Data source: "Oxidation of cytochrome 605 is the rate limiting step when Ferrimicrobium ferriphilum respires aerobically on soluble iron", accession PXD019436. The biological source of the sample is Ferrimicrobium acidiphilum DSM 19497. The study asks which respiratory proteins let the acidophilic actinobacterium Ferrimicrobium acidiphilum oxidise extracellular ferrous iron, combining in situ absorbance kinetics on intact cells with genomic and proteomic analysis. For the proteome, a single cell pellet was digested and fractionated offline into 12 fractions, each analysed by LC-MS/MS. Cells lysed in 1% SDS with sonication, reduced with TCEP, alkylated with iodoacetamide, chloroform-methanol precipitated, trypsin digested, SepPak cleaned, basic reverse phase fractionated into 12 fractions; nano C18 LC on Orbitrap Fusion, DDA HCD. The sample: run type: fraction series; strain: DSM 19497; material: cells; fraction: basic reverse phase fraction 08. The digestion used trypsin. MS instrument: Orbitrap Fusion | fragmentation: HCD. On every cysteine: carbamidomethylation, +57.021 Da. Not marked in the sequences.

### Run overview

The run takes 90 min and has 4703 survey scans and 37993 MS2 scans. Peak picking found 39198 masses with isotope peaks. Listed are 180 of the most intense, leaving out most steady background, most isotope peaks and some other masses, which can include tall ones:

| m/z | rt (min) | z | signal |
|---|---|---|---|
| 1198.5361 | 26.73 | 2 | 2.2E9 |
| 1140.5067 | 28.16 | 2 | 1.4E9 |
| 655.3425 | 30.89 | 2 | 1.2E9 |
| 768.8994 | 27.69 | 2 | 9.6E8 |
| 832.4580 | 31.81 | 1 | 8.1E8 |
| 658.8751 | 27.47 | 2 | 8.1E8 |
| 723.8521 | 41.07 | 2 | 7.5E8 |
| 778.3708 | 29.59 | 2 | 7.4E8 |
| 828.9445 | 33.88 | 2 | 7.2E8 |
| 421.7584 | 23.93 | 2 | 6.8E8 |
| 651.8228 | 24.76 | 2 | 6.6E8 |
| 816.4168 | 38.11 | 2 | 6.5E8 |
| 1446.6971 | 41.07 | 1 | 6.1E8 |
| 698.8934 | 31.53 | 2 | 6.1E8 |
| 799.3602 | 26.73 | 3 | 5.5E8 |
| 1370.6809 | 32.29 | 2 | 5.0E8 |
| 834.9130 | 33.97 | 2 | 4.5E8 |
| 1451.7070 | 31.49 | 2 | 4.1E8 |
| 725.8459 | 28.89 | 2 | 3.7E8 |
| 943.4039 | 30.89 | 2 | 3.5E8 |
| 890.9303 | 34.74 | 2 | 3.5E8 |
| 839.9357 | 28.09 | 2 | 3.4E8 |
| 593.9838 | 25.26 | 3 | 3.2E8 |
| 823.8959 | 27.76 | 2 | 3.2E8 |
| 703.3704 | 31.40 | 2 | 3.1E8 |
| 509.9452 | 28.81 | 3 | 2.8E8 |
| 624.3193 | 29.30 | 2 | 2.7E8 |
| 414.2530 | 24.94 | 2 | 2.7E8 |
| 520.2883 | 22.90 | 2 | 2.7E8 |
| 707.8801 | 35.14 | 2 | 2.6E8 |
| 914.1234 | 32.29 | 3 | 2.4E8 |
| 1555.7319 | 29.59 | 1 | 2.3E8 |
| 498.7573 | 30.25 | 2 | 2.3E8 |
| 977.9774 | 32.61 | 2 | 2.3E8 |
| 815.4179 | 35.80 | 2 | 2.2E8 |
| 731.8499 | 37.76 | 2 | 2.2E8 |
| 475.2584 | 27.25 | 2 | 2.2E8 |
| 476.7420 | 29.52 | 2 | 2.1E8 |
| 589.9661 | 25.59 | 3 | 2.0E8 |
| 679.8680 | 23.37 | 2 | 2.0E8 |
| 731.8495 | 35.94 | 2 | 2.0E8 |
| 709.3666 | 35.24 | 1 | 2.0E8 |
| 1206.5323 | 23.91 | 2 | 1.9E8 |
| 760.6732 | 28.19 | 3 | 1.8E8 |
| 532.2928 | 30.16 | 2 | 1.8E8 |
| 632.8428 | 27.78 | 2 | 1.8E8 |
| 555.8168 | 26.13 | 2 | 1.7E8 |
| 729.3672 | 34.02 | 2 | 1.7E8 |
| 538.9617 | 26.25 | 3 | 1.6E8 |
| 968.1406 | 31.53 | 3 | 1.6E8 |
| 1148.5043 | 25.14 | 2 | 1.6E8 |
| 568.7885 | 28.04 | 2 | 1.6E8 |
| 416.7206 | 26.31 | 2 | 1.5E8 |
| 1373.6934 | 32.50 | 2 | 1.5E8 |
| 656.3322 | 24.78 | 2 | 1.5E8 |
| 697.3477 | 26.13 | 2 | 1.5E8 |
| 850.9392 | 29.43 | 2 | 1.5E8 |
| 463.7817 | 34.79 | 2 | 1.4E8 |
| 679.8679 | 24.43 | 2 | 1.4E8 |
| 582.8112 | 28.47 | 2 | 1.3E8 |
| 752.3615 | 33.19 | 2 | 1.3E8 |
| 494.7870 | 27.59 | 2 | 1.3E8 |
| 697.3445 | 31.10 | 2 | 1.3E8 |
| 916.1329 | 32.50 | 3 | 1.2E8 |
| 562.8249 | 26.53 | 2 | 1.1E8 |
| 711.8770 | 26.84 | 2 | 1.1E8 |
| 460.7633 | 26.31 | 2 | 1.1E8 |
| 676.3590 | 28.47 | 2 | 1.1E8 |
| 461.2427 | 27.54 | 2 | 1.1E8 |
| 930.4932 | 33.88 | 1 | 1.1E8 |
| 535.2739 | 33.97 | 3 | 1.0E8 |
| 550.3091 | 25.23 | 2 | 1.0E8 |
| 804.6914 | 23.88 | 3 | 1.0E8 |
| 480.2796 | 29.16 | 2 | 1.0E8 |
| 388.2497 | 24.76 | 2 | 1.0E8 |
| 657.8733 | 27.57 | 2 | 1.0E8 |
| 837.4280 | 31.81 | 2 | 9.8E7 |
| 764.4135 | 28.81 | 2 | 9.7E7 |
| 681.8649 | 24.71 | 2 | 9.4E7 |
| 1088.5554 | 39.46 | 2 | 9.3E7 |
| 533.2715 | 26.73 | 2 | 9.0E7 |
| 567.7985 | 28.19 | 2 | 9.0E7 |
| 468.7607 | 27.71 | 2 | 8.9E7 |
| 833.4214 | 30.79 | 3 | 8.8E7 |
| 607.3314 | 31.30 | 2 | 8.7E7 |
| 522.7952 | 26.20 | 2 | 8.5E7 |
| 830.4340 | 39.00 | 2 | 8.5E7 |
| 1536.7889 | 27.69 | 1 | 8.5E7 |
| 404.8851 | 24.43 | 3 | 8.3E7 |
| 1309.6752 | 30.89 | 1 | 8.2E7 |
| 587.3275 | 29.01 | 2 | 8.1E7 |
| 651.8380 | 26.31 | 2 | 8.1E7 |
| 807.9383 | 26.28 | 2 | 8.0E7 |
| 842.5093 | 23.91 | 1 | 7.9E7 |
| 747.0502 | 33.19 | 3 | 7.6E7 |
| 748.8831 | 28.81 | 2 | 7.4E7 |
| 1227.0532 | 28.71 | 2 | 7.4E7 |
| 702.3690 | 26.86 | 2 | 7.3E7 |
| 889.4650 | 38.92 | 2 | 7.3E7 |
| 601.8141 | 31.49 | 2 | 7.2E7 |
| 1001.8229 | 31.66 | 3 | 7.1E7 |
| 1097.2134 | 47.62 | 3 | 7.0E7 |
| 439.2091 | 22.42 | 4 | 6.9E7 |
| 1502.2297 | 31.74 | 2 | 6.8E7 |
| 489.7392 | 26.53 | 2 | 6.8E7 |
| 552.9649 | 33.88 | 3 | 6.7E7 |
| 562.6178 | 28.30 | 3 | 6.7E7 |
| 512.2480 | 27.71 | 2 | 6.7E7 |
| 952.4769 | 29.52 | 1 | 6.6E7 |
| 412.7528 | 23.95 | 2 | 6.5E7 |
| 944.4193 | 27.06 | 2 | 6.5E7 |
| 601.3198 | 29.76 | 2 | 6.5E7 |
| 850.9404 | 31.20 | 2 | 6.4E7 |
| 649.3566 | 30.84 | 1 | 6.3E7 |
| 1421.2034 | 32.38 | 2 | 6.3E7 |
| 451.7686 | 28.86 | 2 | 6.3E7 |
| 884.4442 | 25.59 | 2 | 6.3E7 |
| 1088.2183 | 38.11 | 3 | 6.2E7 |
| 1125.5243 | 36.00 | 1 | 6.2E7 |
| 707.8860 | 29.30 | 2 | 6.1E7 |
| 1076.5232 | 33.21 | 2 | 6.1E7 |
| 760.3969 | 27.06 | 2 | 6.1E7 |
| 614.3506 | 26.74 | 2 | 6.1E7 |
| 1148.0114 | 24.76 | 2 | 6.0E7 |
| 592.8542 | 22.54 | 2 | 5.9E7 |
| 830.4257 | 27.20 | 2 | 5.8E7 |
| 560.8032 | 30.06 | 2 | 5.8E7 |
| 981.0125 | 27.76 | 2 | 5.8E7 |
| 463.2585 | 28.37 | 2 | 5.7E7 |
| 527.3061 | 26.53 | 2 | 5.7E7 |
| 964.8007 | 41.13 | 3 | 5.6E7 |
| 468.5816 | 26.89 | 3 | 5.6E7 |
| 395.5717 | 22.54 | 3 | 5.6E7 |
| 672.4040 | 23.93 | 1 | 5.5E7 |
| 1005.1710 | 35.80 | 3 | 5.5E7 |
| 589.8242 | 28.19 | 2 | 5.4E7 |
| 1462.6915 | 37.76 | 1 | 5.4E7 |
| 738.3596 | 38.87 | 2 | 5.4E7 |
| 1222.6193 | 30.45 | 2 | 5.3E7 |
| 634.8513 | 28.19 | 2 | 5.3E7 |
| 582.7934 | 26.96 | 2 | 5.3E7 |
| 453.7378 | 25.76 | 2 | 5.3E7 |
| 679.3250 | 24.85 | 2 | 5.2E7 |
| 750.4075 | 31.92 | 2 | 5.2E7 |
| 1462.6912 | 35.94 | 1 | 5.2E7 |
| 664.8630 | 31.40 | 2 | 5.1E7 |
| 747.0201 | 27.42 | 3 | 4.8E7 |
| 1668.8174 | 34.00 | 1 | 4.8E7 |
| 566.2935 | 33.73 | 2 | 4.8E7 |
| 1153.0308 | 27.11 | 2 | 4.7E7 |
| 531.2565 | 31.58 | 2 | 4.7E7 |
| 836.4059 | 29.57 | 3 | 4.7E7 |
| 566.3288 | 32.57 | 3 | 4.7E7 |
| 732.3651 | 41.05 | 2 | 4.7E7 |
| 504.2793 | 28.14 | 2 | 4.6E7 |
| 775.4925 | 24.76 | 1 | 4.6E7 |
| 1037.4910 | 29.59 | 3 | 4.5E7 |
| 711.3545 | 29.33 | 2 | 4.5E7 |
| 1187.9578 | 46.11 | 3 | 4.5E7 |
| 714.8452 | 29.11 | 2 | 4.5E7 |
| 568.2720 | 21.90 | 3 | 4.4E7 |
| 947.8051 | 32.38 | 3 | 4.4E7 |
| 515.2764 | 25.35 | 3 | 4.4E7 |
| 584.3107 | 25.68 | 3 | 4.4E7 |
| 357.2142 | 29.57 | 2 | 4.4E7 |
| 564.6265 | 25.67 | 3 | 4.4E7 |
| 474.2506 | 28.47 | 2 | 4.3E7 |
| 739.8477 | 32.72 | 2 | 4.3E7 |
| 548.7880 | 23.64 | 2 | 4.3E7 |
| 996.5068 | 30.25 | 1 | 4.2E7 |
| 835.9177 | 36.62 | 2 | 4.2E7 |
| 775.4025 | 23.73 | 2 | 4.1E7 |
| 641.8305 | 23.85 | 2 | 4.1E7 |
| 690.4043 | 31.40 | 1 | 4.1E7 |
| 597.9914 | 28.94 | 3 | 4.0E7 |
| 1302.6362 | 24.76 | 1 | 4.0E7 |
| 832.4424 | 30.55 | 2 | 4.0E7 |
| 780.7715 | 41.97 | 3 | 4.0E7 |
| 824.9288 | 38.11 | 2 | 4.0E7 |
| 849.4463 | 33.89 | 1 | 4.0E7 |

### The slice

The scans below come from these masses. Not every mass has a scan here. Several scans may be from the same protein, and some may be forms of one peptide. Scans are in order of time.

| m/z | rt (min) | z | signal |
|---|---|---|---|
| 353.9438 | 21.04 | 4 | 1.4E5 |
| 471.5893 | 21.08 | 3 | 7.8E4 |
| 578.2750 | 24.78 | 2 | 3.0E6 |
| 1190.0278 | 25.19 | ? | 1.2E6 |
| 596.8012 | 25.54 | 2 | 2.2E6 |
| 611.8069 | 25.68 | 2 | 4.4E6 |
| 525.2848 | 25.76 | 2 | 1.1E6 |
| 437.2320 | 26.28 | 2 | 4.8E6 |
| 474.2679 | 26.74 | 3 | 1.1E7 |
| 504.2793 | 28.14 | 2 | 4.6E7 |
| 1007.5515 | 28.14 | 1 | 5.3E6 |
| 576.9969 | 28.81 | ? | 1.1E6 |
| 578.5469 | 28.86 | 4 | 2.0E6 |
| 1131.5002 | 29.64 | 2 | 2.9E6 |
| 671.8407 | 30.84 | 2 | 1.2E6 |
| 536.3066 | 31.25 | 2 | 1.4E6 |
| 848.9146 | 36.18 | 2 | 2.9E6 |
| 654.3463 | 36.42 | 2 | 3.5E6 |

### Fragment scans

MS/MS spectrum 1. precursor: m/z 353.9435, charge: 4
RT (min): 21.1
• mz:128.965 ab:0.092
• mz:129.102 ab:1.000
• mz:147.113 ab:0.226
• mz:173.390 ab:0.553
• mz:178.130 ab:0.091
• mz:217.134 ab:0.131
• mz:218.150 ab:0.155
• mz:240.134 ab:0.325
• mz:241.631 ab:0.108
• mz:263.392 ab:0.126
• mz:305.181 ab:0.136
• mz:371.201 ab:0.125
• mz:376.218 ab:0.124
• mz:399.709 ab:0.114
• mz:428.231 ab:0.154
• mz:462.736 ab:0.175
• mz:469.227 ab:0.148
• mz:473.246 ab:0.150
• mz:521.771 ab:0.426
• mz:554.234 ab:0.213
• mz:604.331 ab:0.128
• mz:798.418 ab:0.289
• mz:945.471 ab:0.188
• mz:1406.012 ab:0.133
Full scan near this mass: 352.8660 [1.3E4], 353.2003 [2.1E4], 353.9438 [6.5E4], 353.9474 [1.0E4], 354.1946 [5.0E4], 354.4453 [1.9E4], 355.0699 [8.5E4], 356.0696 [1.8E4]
Fragment assignments:
147.113 y1 +K
218.150 y2 +A
305.181 y3 +S
376.218 y4 +A
604.331 y6 +DL
371.201 y7 2+ +H
798.418 y8 +G
399.709 y8 2+
945.471 y9 +F
473.246 y9 2+
521.771 y10 2+ +P
462.736 b8 2+
129.102 y1-H2O
554.234 int PFGHD
Hits:
* IEKPFGHDLASAK 99%
From: Glucose-6-phosphate 1-dehydrogenase (zwf2, A0A0D8FTF9)

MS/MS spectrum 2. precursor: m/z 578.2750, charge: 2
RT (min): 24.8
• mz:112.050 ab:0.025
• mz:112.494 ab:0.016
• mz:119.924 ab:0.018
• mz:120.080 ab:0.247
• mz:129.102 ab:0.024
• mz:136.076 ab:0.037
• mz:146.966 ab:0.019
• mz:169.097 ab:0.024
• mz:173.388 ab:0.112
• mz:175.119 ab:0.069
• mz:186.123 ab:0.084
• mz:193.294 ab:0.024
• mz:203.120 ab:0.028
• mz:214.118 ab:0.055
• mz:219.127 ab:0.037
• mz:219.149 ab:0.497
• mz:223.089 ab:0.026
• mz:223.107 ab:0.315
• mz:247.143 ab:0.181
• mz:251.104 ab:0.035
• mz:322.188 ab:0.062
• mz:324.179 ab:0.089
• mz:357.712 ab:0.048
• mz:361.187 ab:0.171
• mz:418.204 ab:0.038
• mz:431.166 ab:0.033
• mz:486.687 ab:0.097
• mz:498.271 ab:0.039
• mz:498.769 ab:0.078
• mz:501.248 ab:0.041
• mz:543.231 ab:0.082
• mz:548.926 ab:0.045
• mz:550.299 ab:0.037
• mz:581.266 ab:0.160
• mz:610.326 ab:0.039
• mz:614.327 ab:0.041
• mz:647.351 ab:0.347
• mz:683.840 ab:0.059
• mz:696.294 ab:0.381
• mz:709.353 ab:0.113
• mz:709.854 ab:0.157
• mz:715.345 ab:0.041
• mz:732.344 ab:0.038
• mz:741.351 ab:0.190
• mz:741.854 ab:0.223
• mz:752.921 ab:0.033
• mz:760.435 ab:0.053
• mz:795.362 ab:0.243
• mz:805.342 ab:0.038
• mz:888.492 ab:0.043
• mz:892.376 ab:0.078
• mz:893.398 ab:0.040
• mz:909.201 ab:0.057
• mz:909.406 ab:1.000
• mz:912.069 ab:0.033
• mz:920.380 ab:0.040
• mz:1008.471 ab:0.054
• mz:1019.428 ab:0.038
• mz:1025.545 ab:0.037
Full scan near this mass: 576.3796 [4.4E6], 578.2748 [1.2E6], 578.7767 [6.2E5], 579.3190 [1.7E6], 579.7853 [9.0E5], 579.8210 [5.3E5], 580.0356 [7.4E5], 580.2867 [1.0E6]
Fragment assignments:
175.119 y1 +R
418.204 y3 +QD
581.266 y4 +Y
696.294 y5 +D
795.362 y6 +V
909.406 y7 +N
1008.471 y8 +V
247.143 b2 +FV
361.187 b3 +N
892.376 y7-NH3
219.149 a2
186.123 int VN-CO
214.118 int VN
120.080 imm F
136.076 imm Y
Hits:
* FVNVDYQDR 99%
From: Acetyltransferase Pat (FEAC_21050, A0A0D8FS62)
Probable second peptide in the scan: SYDM[Oxidation]GHHQLPVEFR, 3+, precursor 577.93. Ions: b2 251.104, y2 322.188, y4 550.299, y5 647.351, y6 760.435, y7 888.492, y8 1025.545

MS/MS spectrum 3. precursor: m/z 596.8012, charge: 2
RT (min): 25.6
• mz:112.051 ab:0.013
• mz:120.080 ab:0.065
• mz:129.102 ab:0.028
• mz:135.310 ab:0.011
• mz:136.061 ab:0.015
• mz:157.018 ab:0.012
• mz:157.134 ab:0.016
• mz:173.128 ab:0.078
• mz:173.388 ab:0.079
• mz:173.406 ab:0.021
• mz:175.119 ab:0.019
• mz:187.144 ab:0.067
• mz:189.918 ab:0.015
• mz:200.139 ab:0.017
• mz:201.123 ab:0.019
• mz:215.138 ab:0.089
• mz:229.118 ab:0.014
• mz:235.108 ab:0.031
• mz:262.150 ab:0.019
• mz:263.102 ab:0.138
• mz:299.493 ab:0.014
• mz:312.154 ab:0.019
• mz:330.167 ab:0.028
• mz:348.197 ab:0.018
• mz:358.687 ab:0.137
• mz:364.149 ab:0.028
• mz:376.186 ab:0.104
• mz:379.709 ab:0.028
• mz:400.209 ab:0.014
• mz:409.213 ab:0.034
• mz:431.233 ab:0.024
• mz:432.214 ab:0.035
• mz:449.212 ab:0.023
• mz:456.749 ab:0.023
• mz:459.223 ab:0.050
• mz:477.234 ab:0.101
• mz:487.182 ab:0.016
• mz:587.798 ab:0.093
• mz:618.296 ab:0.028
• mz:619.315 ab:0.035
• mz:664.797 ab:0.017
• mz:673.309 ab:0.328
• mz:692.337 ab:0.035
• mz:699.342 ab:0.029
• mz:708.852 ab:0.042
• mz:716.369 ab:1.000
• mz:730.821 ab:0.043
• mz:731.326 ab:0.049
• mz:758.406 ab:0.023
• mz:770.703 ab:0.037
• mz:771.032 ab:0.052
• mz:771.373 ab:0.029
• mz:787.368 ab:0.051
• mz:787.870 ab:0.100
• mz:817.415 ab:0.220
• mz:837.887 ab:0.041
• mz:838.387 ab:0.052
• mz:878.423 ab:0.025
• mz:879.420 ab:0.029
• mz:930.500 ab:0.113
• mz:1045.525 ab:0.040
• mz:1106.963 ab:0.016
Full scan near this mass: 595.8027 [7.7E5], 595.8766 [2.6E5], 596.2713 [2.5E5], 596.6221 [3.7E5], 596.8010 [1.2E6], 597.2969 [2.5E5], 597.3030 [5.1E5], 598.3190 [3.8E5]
Fragment assignments:
175.119 y1 +R
262.150 y2 +S
619.315 y5 +TQQ
716.369 y6 +P
358.687 y6 2+
817.415 y7 +T
409.213 y7 2+
930.500 y8 +L
1045.525 y9 +D
263.102 b2 +FD
376.186 b3 +L
477.234 b4 +T
699.342 y6-NH3
400.209 y7-H2O 2+
456.749 y8-H2O 2+
459.223 b4-H2O
235.108 a2
587.798 parent-H2O 2+
187.144 int LT-CO
201.123 int DL-CO
215.138 int LT
229.118 int DL
312.154 int DLT-H2O
330.167 int DLT
120.080 imm F
Hits:
* FDLTPTQQSR 99%
From: Acetyltransferase Pat (FEAC_21050, A0A0D8FS62)

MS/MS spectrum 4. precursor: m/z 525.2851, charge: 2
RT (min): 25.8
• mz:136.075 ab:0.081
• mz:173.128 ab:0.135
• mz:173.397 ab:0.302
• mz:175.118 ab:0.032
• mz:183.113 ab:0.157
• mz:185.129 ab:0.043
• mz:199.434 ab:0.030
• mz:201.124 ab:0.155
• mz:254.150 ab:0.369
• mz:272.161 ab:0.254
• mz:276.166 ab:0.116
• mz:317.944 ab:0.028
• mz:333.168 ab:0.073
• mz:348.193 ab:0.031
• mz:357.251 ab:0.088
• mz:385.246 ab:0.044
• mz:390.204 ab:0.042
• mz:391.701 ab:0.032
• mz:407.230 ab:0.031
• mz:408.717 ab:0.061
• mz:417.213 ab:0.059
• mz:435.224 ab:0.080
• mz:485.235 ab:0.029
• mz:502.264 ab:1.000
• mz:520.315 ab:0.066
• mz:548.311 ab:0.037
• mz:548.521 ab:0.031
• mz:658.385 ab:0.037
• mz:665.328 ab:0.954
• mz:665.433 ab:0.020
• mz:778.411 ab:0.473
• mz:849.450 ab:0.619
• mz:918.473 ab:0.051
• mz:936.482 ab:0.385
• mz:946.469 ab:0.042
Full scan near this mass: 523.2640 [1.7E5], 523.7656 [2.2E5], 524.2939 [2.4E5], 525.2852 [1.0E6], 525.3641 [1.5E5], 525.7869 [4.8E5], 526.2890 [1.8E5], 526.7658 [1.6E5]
Fragment assignments:
175.118 y1 +R
276.166 y2 +T
502.264 y4 +PE
665.328 y5 +Y
333.168 y5 2+
778.411 y6 +L
849.450 y7 +A
936.482 y8 +S
201.124 b2 +LS
272.161 b3 +A
385.246 b4 +L
548.311 b5 +Y
485.235 y4-NH3
918.473 y8-H2O
183.113 b2-H2O
254.150 b3-H2O
173.128 a2
357.251 a4
520.315 a5
185.129 int AL
348.193 int ALY
435.224 int SALY
136.075 imm Y
Hits:
* LSALYPETR 99%
From: GDP-mannose-dependent alpha-(1-6)-phosphatidylinositol monomannoside mannosyltransferase (pimB2, A0A0D8FTE8)

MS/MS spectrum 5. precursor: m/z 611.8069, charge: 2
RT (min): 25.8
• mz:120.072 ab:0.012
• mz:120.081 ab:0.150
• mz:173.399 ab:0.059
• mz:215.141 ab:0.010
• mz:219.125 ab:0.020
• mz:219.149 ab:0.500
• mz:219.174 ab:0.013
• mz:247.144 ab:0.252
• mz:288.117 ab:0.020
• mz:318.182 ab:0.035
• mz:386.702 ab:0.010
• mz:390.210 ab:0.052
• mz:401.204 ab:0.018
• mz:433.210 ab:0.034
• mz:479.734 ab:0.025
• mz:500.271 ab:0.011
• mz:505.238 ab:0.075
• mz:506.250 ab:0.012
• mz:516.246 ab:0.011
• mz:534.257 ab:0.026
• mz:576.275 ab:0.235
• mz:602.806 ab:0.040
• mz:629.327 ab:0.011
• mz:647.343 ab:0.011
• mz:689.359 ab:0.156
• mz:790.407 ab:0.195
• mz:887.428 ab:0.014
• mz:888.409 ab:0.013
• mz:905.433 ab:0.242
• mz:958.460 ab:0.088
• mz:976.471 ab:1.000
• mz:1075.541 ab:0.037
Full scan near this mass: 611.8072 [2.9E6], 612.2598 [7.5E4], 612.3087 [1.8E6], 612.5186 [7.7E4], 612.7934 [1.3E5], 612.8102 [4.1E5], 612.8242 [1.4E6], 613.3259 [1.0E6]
Fragment assignments:
390.210 y3 +NTR
505.238 y4 +D
576.275 y5 +A
689.359 y6 +L
790.407 y7 +T
905.433 y8 +D
976.471 y9 +A
1075.541 y10 +V
247.144 b2 +FV
318.182 b3 +A
433.210 b4 +D
534.257 b5 +T
647.343 b6 +L
386.702 y7-H2O 2+
887.428 y8-H2O
888.409 y8-NH3
958.460 y9-H2O
479.734 y9-H2O 2+
516.246 b5-H2O
629.327 b6-H2O
219.149 a2
602.806 parent-H2O 2+
215.141 int TL
288.117 int ADT
401.204 int ADTL
120.081 imm F
Hits:
* FVADTLADNTR 99%
From: Acetyltransferase Pat (FEAC_21050, A0A0D8FS62)

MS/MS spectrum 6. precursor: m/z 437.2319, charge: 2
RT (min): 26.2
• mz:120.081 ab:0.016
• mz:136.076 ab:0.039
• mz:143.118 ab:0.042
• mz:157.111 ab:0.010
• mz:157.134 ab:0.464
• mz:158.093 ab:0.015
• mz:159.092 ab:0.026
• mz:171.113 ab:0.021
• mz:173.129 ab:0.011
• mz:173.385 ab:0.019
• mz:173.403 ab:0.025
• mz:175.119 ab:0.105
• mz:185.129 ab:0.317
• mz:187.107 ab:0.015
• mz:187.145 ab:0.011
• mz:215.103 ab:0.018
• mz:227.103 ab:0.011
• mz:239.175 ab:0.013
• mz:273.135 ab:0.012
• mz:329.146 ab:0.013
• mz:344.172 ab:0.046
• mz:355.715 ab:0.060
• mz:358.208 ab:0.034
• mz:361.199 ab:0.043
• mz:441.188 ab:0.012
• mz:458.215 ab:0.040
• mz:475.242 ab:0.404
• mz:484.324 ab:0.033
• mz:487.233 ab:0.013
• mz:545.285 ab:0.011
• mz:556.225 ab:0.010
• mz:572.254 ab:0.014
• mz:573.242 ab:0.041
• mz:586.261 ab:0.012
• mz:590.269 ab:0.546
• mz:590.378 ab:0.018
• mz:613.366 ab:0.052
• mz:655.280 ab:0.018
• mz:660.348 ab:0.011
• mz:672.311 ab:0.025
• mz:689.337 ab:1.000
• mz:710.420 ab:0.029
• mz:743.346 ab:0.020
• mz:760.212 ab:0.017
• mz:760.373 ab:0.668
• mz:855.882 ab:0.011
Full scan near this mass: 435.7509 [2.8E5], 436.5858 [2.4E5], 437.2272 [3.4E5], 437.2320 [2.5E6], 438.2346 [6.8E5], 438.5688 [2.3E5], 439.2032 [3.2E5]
Fragment assignments:
175.119 y1 +R
361.199 y2 +W
475.242 y3 +N
590.269 y4 +D
689.337 y5 +V
760.373 y6 +A
185.129 b2 +LA
158.093 y1-NH3
344.172 y2-NH3
458.215 y3-NH3
572.254 y4-H2O
573.242 y4-NH3
672.311 y5-NH3
743.346 y6-NH3
157.134 a2
143.118 int AV-CO
171.113 int AV
187.107 int VD-CO
215.103 int VD
329.146 int VDN
159.092 imm W
Hits:
* LAVDNWR 99%
From: Glucose-6-phosphate 1-dehydrogenase (zwf2, A0A0D8FTF9)

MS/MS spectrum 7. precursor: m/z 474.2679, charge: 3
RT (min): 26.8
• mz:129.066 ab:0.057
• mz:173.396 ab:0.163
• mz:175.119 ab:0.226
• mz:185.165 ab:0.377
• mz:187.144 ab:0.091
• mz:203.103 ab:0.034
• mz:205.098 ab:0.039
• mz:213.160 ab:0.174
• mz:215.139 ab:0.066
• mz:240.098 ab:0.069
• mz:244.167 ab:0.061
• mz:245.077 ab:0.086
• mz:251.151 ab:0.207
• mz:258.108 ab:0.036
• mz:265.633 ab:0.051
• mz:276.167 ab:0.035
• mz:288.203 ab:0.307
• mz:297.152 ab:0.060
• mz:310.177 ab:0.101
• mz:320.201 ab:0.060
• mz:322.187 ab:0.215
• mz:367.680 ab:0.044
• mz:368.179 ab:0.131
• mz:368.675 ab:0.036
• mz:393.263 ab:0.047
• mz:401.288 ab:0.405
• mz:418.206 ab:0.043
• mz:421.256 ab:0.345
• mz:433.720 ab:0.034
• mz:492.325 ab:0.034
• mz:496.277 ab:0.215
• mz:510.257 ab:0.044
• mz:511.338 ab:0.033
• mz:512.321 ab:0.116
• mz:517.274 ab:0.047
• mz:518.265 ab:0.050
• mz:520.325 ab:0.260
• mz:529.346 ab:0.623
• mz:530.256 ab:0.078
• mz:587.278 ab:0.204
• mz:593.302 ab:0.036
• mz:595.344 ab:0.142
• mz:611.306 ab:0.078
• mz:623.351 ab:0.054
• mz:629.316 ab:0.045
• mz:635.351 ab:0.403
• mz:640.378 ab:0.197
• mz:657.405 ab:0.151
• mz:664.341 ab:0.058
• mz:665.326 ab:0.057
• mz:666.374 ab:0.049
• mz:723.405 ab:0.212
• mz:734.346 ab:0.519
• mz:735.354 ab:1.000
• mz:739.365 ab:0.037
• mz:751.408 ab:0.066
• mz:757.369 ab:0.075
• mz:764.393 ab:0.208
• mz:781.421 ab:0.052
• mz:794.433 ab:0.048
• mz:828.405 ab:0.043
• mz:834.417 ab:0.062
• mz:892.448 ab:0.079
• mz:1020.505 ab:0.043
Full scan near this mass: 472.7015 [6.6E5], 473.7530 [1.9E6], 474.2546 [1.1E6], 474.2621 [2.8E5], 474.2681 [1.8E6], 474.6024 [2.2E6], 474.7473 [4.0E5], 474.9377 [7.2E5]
Fragment assignments:
175.119 y1 +R
288.203 y2 +L
401.288 y3 +I
529.346 y4 +Q
657.405 y5 +Q
251.151 b2 +LH
322.187 b3 +A
421.256 b4 +V
520.325 b5 +V
635.351 b6 +D
764.393 b7 +E
892.448 b8 +Q
1020.505 b9 +Q
511.338 y4-H2O
512.321 y4-NH3
640.378 y5-NH3
393.263 a4
240.098 int EQ-H2O
245.077 int DE
258.108 int EQ
Hits:
* LHAVVDEQQILR 99%
From: Glucose-6-phosphate 1-dehydrogenase (zwf2, A0A0D8FTF9)

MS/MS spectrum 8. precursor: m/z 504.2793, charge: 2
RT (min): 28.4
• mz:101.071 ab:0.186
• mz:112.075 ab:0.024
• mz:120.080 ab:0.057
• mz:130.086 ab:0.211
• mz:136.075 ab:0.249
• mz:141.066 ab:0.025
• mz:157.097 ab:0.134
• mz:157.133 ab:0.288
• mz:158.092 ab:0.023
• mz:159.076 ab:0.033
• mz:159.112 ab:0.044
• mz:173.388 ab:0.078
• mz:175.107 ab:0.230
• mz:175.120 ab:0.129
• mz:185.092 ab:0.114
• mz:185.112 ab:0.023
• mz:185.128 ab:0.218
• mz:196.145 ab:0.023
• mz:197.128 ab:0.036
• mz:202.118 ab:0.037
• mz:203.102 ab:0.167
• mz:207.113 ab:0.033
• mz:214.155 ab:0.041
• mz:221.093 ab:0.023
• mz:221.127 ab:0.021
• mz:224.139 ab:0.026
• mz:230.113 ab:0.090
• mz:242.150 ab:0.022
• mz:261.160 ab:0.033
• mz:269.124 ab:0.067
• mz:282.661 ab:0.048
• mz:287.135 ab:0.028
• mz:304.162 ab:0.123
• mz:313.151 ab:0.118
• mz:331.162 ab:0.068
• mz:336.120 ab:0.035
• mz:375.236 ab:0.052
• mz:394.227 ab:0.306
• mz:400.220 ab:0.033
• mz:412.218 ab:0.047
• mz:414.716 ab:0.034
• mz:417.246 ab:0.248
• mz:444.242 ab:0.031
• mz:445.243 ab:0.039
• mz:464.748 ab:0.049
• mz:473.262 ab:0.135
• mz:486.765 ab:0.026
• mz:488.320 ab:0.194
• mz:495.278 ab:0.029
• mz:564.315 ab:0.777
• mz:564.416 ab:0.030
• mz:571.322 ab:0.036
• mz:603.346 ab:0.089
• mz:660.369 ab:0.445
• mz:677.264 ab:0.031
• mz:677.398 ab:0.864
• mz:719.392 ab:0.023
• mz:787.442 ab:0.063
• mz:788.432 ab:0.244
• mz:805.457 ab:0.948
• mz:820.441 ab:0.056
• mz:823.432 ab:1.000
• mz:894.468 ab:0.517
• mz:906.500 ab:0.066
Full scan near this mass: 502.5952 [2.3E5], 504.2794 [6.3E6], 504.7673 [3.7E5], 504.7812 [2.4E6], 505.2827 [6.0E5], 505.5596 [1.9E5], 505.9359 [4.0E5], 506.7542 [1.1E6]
Fragment assignments:
175.120 y1 +R
304.162 y2 +E
417.246 y3 +L
564.315 y4 +F
282.661 y4 2+
677.398 y5 +L
805.457 y6 +Q
906.500 y7 +T
203.102 b2 +TT
331.162 b3 +Q
444.242 b4 +L
158.092 y1-NH3
287.135 y2-NH3
400.220 y3-NH3
660.369 y5-NH3
787.442 y6-H2O
788.432 y6-NH3
394.227 y6-H2O 2+
445.243 y7-NH3 2+
185.092 b2-H2O
313.151 b3-H2O
175.107 a2
495.278 parent-H2O 2+
202.118 int TQ-CO
214.155 int QL-CO
230.113 int TQ
242.150 int QL
261.160 int LF
101.071 imm Q
120.080 imm F
Hits:
* TTQLFLER 99%
From: Segregation and condensation protein B (FEAC_22260, A0A0D8FUU5)
Probable second peptide in the scan: IAYGDLTVR, 2+, precursor 504.28. Ions: b2 185.128, y3 375.236, y4 488.320, y5 603.346, y7 823.432, y8 894.468

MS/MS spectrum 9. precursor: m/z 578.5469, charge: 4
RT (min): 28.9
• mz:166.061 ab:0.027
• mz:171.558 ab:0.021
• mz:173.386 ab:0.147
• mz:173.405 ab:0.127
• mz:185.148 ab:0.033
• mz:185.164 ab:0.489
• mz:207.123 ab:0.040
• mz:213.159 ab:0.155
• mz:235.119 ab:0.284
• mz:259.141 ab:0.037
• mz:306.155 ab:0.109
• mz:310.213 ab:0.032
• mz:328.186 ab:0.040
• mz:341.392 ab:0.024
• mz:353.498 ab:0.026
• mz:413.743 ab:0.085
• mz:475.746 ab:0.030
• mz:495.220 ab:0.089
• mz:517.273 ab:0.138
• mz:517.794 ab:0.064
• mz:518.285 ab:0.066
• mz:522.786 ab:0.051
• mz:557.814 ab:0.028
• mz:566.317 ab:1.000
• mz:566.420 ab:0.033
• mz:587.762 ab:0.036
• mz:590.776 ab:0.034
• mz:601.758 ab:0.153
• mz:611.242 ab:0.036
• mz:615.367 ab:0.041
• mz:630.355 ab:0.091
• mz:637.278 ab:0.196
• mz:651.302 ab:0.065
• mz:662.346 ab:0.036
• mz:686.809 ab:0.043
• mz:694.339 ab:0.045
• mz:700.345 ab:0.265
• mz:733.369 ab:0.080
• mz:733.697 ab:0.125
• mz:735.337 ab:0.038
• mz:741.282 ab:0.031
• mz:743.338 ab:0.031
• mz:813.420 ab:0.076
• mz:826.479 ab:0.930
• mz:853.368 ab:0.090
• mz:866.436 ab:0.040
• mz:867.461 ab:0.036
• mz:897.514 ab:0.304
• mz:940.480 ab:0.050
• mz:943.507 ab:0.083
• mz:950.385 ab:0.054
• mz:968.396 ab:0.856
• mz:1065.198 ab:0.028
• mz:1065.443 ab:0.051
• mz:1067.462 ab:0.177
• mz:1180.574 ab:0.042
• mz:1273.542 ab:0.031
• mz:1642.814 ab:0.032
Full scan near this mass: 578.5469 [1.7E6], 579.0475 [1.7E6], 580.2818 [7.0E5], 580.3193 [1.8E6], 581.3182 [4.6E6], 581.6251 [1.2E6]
Fragment assignments:
517.273 y5
259.141 y5 2+
630.355 y6 +L
826.479 y8 +PV
413.743 y8 2+
897.514 y9 +A
517.794 y10 2+ +H
566.317 y11 2+ +P
813.420 y15 2+
700.345 y20 3+
733.369 y21 3+ +V
213.159 b2 +LV
328.186 b3 +D
590.776 b11 2+
940.480 y18-NH3 2+
185.164 a2
207.123 int PH-CO
235.119 int PH
306.155 int PHA
310.213 int PVL
495.220 int HELD
733.697 y21 3+ 13C
Hits:
* LVDSDGVHELDPHAPVLPTGSR 90%
From: Short-chain-fatty-acid--CoA ligase (fadK1, A0A0D8FRB2)

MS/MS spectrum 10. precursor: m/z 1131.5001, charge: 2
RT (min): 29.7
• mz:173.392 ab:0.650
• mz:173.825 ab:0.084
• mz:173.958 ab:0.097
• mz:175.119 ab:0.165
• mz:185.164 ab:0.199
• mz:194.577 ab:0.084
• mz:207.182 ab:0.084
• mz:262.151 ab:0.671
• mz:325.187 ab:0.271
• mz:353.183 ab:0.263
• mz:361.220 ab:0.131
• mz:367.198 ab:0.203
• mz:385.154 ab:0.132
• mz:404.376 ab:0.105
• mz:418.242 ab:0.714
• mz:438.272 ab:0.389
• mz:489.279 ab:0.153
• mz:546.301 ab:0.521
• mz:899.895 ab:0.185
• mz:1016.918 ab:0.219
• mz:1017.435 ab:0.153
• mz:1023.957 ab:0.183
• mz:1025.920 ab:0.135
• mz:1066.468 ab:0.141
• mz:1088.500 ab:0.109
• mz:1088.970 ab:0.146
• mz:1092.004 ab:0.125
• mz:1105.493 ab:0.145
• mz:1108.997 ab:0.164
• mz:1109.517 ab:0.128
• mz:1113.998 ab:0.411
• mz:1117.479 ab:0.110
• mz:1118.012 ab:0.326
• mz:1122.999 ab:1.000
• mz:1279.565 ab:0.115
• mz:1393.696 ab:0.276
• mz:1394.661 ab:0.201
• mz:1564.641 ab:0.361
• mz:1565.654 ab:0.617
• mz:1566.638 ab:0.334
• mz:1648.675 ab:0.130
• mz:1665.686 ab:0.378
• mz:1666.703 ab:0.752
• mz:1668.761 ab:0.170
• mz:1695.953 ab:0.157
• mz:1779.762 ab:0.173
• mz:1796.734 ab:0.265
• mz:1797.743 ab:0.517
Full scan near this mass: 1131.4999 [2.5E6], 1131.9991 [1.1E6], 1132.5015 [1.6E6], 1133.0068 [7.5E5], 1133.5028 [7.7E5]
Fragment assignments: no assignments
Hits: no peptide assigned

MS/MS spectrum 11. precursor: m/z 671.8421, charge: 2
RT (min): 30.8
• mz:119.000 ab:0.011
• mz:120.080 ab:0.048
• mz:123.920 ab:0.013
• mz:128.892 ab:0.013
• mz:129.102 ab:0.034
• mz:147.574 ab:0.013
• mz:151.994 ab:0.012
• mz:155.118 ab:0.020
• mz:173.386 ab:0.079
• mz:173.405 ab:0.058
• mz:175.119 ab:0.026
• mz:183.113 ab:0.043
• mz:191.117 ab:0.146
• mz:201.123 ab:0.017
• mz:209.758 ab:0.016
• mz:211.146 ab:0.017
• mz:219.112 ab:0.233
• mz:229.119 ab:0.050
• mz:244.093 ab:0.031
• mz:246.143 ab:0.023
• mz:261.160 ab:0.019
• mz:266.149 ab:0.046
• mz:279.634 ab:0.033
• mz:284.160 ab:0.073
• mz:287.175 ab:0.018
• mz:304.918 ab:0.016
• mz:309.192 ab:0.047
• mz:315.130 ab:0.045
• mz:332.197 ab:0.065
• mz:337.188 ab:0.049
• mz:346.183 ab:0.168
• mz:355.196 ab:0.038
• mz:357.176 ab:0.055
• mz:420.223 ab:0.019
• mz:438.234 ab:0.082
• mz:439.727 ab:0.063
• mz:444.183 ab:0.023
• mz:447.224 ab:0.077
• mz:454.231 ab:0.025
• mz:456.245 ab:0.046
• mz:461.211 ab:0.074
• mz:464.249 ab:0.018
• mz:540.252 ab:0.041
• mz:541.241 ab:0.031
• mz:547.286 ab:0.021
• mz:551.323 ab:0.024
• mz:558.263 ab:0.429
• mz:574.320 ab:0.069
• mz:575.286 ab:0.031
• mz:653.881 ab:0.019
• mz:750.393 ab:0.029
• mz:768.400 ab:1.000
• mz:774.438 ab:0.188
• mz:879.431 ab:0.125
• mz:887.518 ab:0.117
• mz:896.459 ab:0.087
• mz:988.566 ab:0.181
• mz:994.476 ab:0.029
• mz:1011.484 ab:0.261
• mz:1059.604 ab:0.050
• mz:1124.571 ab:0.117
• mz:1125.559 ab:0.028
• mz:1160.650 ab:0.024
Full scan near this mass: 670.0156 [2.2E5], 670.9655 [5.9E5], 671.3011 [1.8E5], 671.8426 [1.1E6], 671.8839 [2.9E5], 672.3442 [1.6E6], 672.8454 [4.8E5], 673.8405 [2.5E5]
Fragment assignments:
175.119 y1 +R
346.183 y3 +GN
461.211 y4 +N[Deamidated]
558.263 y5 +P
768.400 y7 +PL
896.459 y8 +Q
1011.484 y9 +D
1124.571 y10 +L
219.112 b2 +AF
332.197 b3 +L
447.224 b4 +D
575.286 b5 +Q
444.183 y4-NH3
541.241 y5-NH3
879.431 y8-NH3
191.117 a2
547.286 a5
201.123 int LD-CO
211.146 int PL
229.119 int LD
244.093 int DQ
261.160 int FL
357.176 int LDQ
454.231 int LDQP
120.080 imm F
Hits:
* AFLDQPLPN[Deamidated]GNR 98%
From: Acetyltransferase Pat (FEAC_21050, A0A0D8FS62)

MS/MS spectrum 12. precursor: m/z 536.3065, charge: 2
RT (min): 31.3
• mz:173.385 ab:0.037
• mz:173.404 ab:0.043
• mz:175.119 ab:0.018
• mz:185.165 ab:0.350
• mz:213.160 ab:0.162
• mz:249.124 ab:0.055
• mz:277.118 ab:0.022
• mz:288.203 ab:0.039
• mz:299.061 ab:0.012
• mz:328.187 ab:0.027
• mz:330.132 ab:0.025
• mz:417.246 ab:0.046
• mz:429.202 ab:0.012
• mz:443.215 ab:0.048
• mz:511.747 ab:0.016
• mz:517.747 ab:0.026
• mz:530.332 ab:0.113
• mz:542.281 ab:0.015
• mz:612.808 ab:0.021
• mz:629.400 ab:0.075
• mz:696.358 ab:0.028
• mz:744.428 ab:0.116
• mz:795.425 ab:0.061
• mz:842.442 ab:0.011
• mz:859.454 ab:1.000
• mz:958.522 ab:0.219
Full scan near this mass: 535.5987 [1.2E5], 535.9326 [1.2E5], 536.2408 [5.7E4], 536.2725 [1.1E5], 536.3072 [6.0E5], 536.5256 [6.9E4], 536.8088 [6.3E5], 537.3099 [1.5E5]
Fragment assignments:
175.119 y1 +R
288.203 y2 +L
417.246 y3 +E
530.332 y4 +I
629.400 y5 +V
744.428 y6 +D
859.454 y7 +D
958.522 y8 +V
213.160 b2 +IV
328.187 b3 +D
443.215 b4 +D
542.281 b5 +V
185.165 a2
330.132 int VDD
429.202 int VDDV
Hits:
* IVDDVIELR 99%
From: Short-chain-fatty-acid--CoA ligase (fadK1, A0A0D8FRB2)

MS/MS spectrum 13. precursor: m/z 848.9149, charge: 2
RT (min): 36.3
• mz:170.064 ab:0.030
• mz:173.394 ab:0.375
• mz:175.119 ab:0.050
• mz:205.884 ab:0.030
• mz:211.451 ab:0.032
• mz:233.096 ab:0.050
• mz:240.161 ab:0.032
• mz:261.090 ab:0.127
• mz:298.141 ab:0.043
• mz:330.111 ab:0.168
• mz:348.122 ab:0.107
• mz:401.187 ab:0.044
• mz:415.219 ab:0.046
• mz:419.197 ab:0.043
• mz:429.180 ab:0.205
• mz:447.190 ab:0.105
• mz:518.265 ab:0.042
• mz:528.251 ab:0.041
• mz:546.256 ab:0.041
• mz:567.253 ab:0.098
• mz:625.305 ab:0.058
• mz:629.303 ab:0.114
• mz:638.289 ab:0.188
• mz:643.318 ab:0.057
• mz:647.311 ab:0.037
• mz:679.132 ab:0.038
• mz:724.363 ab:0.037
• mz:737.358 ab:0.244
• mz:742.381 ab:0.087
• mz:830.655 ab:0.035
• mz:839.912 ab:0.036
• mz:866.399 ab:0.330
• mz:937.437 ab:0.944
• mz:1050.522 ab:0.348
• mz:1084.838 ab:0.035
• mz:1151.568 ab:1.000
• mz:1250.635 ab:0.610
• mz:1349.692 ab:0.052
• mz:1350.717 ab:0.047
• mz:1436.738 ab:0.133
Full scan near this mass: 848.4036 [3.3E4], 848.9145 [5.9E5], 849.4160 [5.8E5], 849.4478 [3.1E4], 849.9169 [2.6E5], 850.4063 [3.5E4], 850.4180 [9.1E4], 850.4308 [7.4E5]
Fragment assignments:
175.119 y1 +R
567.253 y4 +NYD
638.289 y5 +A
737.358 y6 +V
866.399 y7 +E
937.437 y8 +A
1050.522 y9 +I
1151.568 y10 +T
1250.635 y11 +V
1436.738 y13 +SV
261.090 b2 +ME
348.122 b3 +S
447.190 b4 +V
546.256 b5 +V
647.311 b6 +T
330.111 b3-H2O
429.180 b4-H2O
528.251 b5-H2O
742.381 b7-H2O
233.096 a2
419.197 a4
518.265 a5
839.912 parent-H2O 2+
415.219 int ESVV
Hits:
* MESVVTIAEVANYDR 99%
From: ADP-dependent (S)-NAD(P)H-hydrate dehydratase (nnr, A0A0D8FWW0)

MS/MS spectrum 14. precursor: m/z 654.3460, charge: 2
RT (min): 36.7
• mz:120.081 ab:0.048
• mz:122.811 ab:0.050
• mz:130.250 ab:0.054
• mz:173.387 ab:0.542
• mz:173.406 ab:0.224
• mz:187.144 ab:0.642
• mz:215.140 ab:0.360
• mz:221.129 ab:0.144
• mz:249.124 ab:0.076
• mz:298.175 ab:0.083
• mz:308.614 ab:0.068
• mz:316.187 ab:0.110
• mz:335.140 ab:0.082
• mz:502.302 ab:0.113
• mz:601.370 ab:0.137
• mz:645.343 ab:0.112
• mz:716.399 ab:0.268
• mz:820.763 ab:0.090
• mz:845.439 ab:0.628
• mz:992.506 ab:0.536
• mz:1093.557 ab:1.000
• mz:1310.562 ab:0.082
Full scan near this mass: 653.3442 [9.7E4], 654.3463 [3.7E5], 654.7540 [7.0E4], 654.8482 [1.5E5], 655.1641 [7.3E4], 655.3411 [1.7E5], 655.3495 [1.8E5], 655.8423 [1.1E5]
Fragment assignments:
502.302 y4
601.370 y5 +V
716.399 y6 +D
845.439 y7 +E
992.506 y8 +F
1093.557 y9 +T
215.140 b2 +TL
316.187 b3 +T
298.175 b3-H2O
187.144 a2
645.343 parent-H2O 2+
221.129 int TF-CO
249.124 int TF
120.081 imm F
Hits:
* TLTFEDVDLVR 99%
From: 1-deoxy-D-xylulose 5-phosphate reductoisomerase (dxr, A0A0D8FWS6)

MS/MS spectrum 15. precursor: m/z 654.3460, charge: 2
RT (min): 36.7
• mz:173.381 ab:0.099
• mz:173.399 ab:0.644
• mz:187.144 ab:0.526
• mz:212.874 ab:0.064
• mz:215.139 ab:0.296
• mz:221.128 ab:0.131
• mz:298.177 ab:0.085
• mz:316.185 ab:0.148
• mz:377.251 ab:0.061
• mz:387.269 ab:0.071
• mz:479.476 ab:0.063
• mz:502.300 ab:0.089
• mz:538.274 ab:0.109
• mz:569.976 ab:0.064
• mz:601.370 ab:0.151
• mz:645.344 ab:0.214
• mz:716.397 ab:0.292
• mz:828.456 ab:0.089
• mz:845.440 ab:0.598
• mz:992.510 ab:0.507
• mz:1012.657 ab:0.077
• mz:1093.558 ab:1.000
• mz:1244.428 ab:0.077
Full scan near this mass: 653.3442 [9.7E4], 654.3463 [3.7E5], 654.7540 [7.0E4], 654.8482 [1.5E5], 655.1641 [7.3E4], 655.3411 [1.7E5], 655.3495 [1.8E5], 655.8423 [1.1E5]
Same precursor as scan 14 and at about the same time. Recurring here: scan 14's b2, b3, y4, y5, y6, y7, y8 and y9.
Fragment assignments:
387.269 y3 +LVR
502.300 y4 +D
601.370 y5 +V
716.397 y6 +D
845.440 y7 +E
992.510 y8 +F
1093.558 y9 +T
215.139 b2 +TL
316.185 b3 +T
538.274 y9-H2O 2+
298.177 b3-H2O
187.144 a2
645.344 parent-H2O 2+
Hits:
* TLTFEDVDLVR 99%
From: 1-deoxy-D-xylulose 5-phosphate reductoisomerase (dxr, A0A0D8FWS6)

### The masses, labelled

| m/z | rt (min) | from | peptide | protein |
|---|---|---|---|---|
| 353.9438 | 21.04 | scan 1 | IEKPFGHDLASAK | zwf2 |
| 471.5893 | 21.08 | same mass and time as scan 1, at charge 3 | IEKPFGHDLASAK | zwf2 |
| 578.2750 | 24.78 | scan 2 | FVNVDYQDR | Acetyltransferase Pat (A0A0D8FS62) |
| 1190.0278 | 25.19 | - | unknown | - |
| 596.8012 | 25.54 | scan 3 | FDLTPTQQSR | Acetyltransferase Pat (A0A0D8FS62) |
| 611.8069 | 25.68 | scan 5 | FVADTLADNTR | Acetyltransferase Pat (A0A0D8FS62) |
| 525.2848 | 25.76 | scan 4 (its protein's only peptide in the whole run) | LSALYPETR | pimB2 (rests on one peptide) |
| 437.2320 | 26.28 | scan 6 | LAVDNWR | zwf2 |
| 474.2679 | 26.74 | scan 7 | LHAVVDEQQILR | zwf2 |
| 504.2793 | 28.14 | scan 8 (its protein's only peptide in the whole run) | TTQLFLER | Segregation and condensation protein B (A0A0D8FUU5) (rests on one peptide) |
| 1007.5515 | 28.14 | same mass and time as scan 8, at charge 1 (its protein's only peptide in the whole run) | TTQLFLER | Segregation and condensation protein B (A0A0D8FUU5) (rests on one peptide) |
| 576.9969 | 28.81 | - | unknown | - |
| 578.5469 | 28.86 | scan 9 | LVDSDGVHELDPHAPVLPTGSR | fadK1 |
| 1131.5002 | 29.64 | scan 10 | unknown | - |
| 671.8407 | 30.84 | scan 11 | AFLDQPLPN[Deamidated]GNR | Acetyltransferase Pat (A0A0D8FS62) |
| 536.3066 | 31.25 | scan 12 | IVDDVIELR | fadK1 |
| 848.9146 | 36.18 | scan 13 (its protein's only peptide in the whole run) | MESVVTIAEVANYDR | nnr (rests on one peptide) |
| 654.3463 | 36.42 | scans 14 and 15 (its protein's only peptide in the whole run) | TLTFEDVDLVR | dxr (rests on one peptide) |

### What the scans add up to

- Scans 1, 6 and 7: 3 peptides of Glucose-6-phosphate 1-dehydrogenase (zwf2, A0A0D8FTF9). These scans cover residues 147-159, 165-176 and 309-315 of its 471 residues.
- Scans 2, 3, 5 and 11: 4 peptides of Acetyltransferase Pat (FEAC_21050, A0A0D8FS62). These scans cover residues 66-74, 135-145, 170-179 and 476-487 of its 849 residues.
- Scans 9 and 12: 2 peptides of Short-chain-fatty-acid--CoA ligase (fadK1, A0A0D8FRB2). These scans cover residues 53-74 and 222-230 of its 373 residues.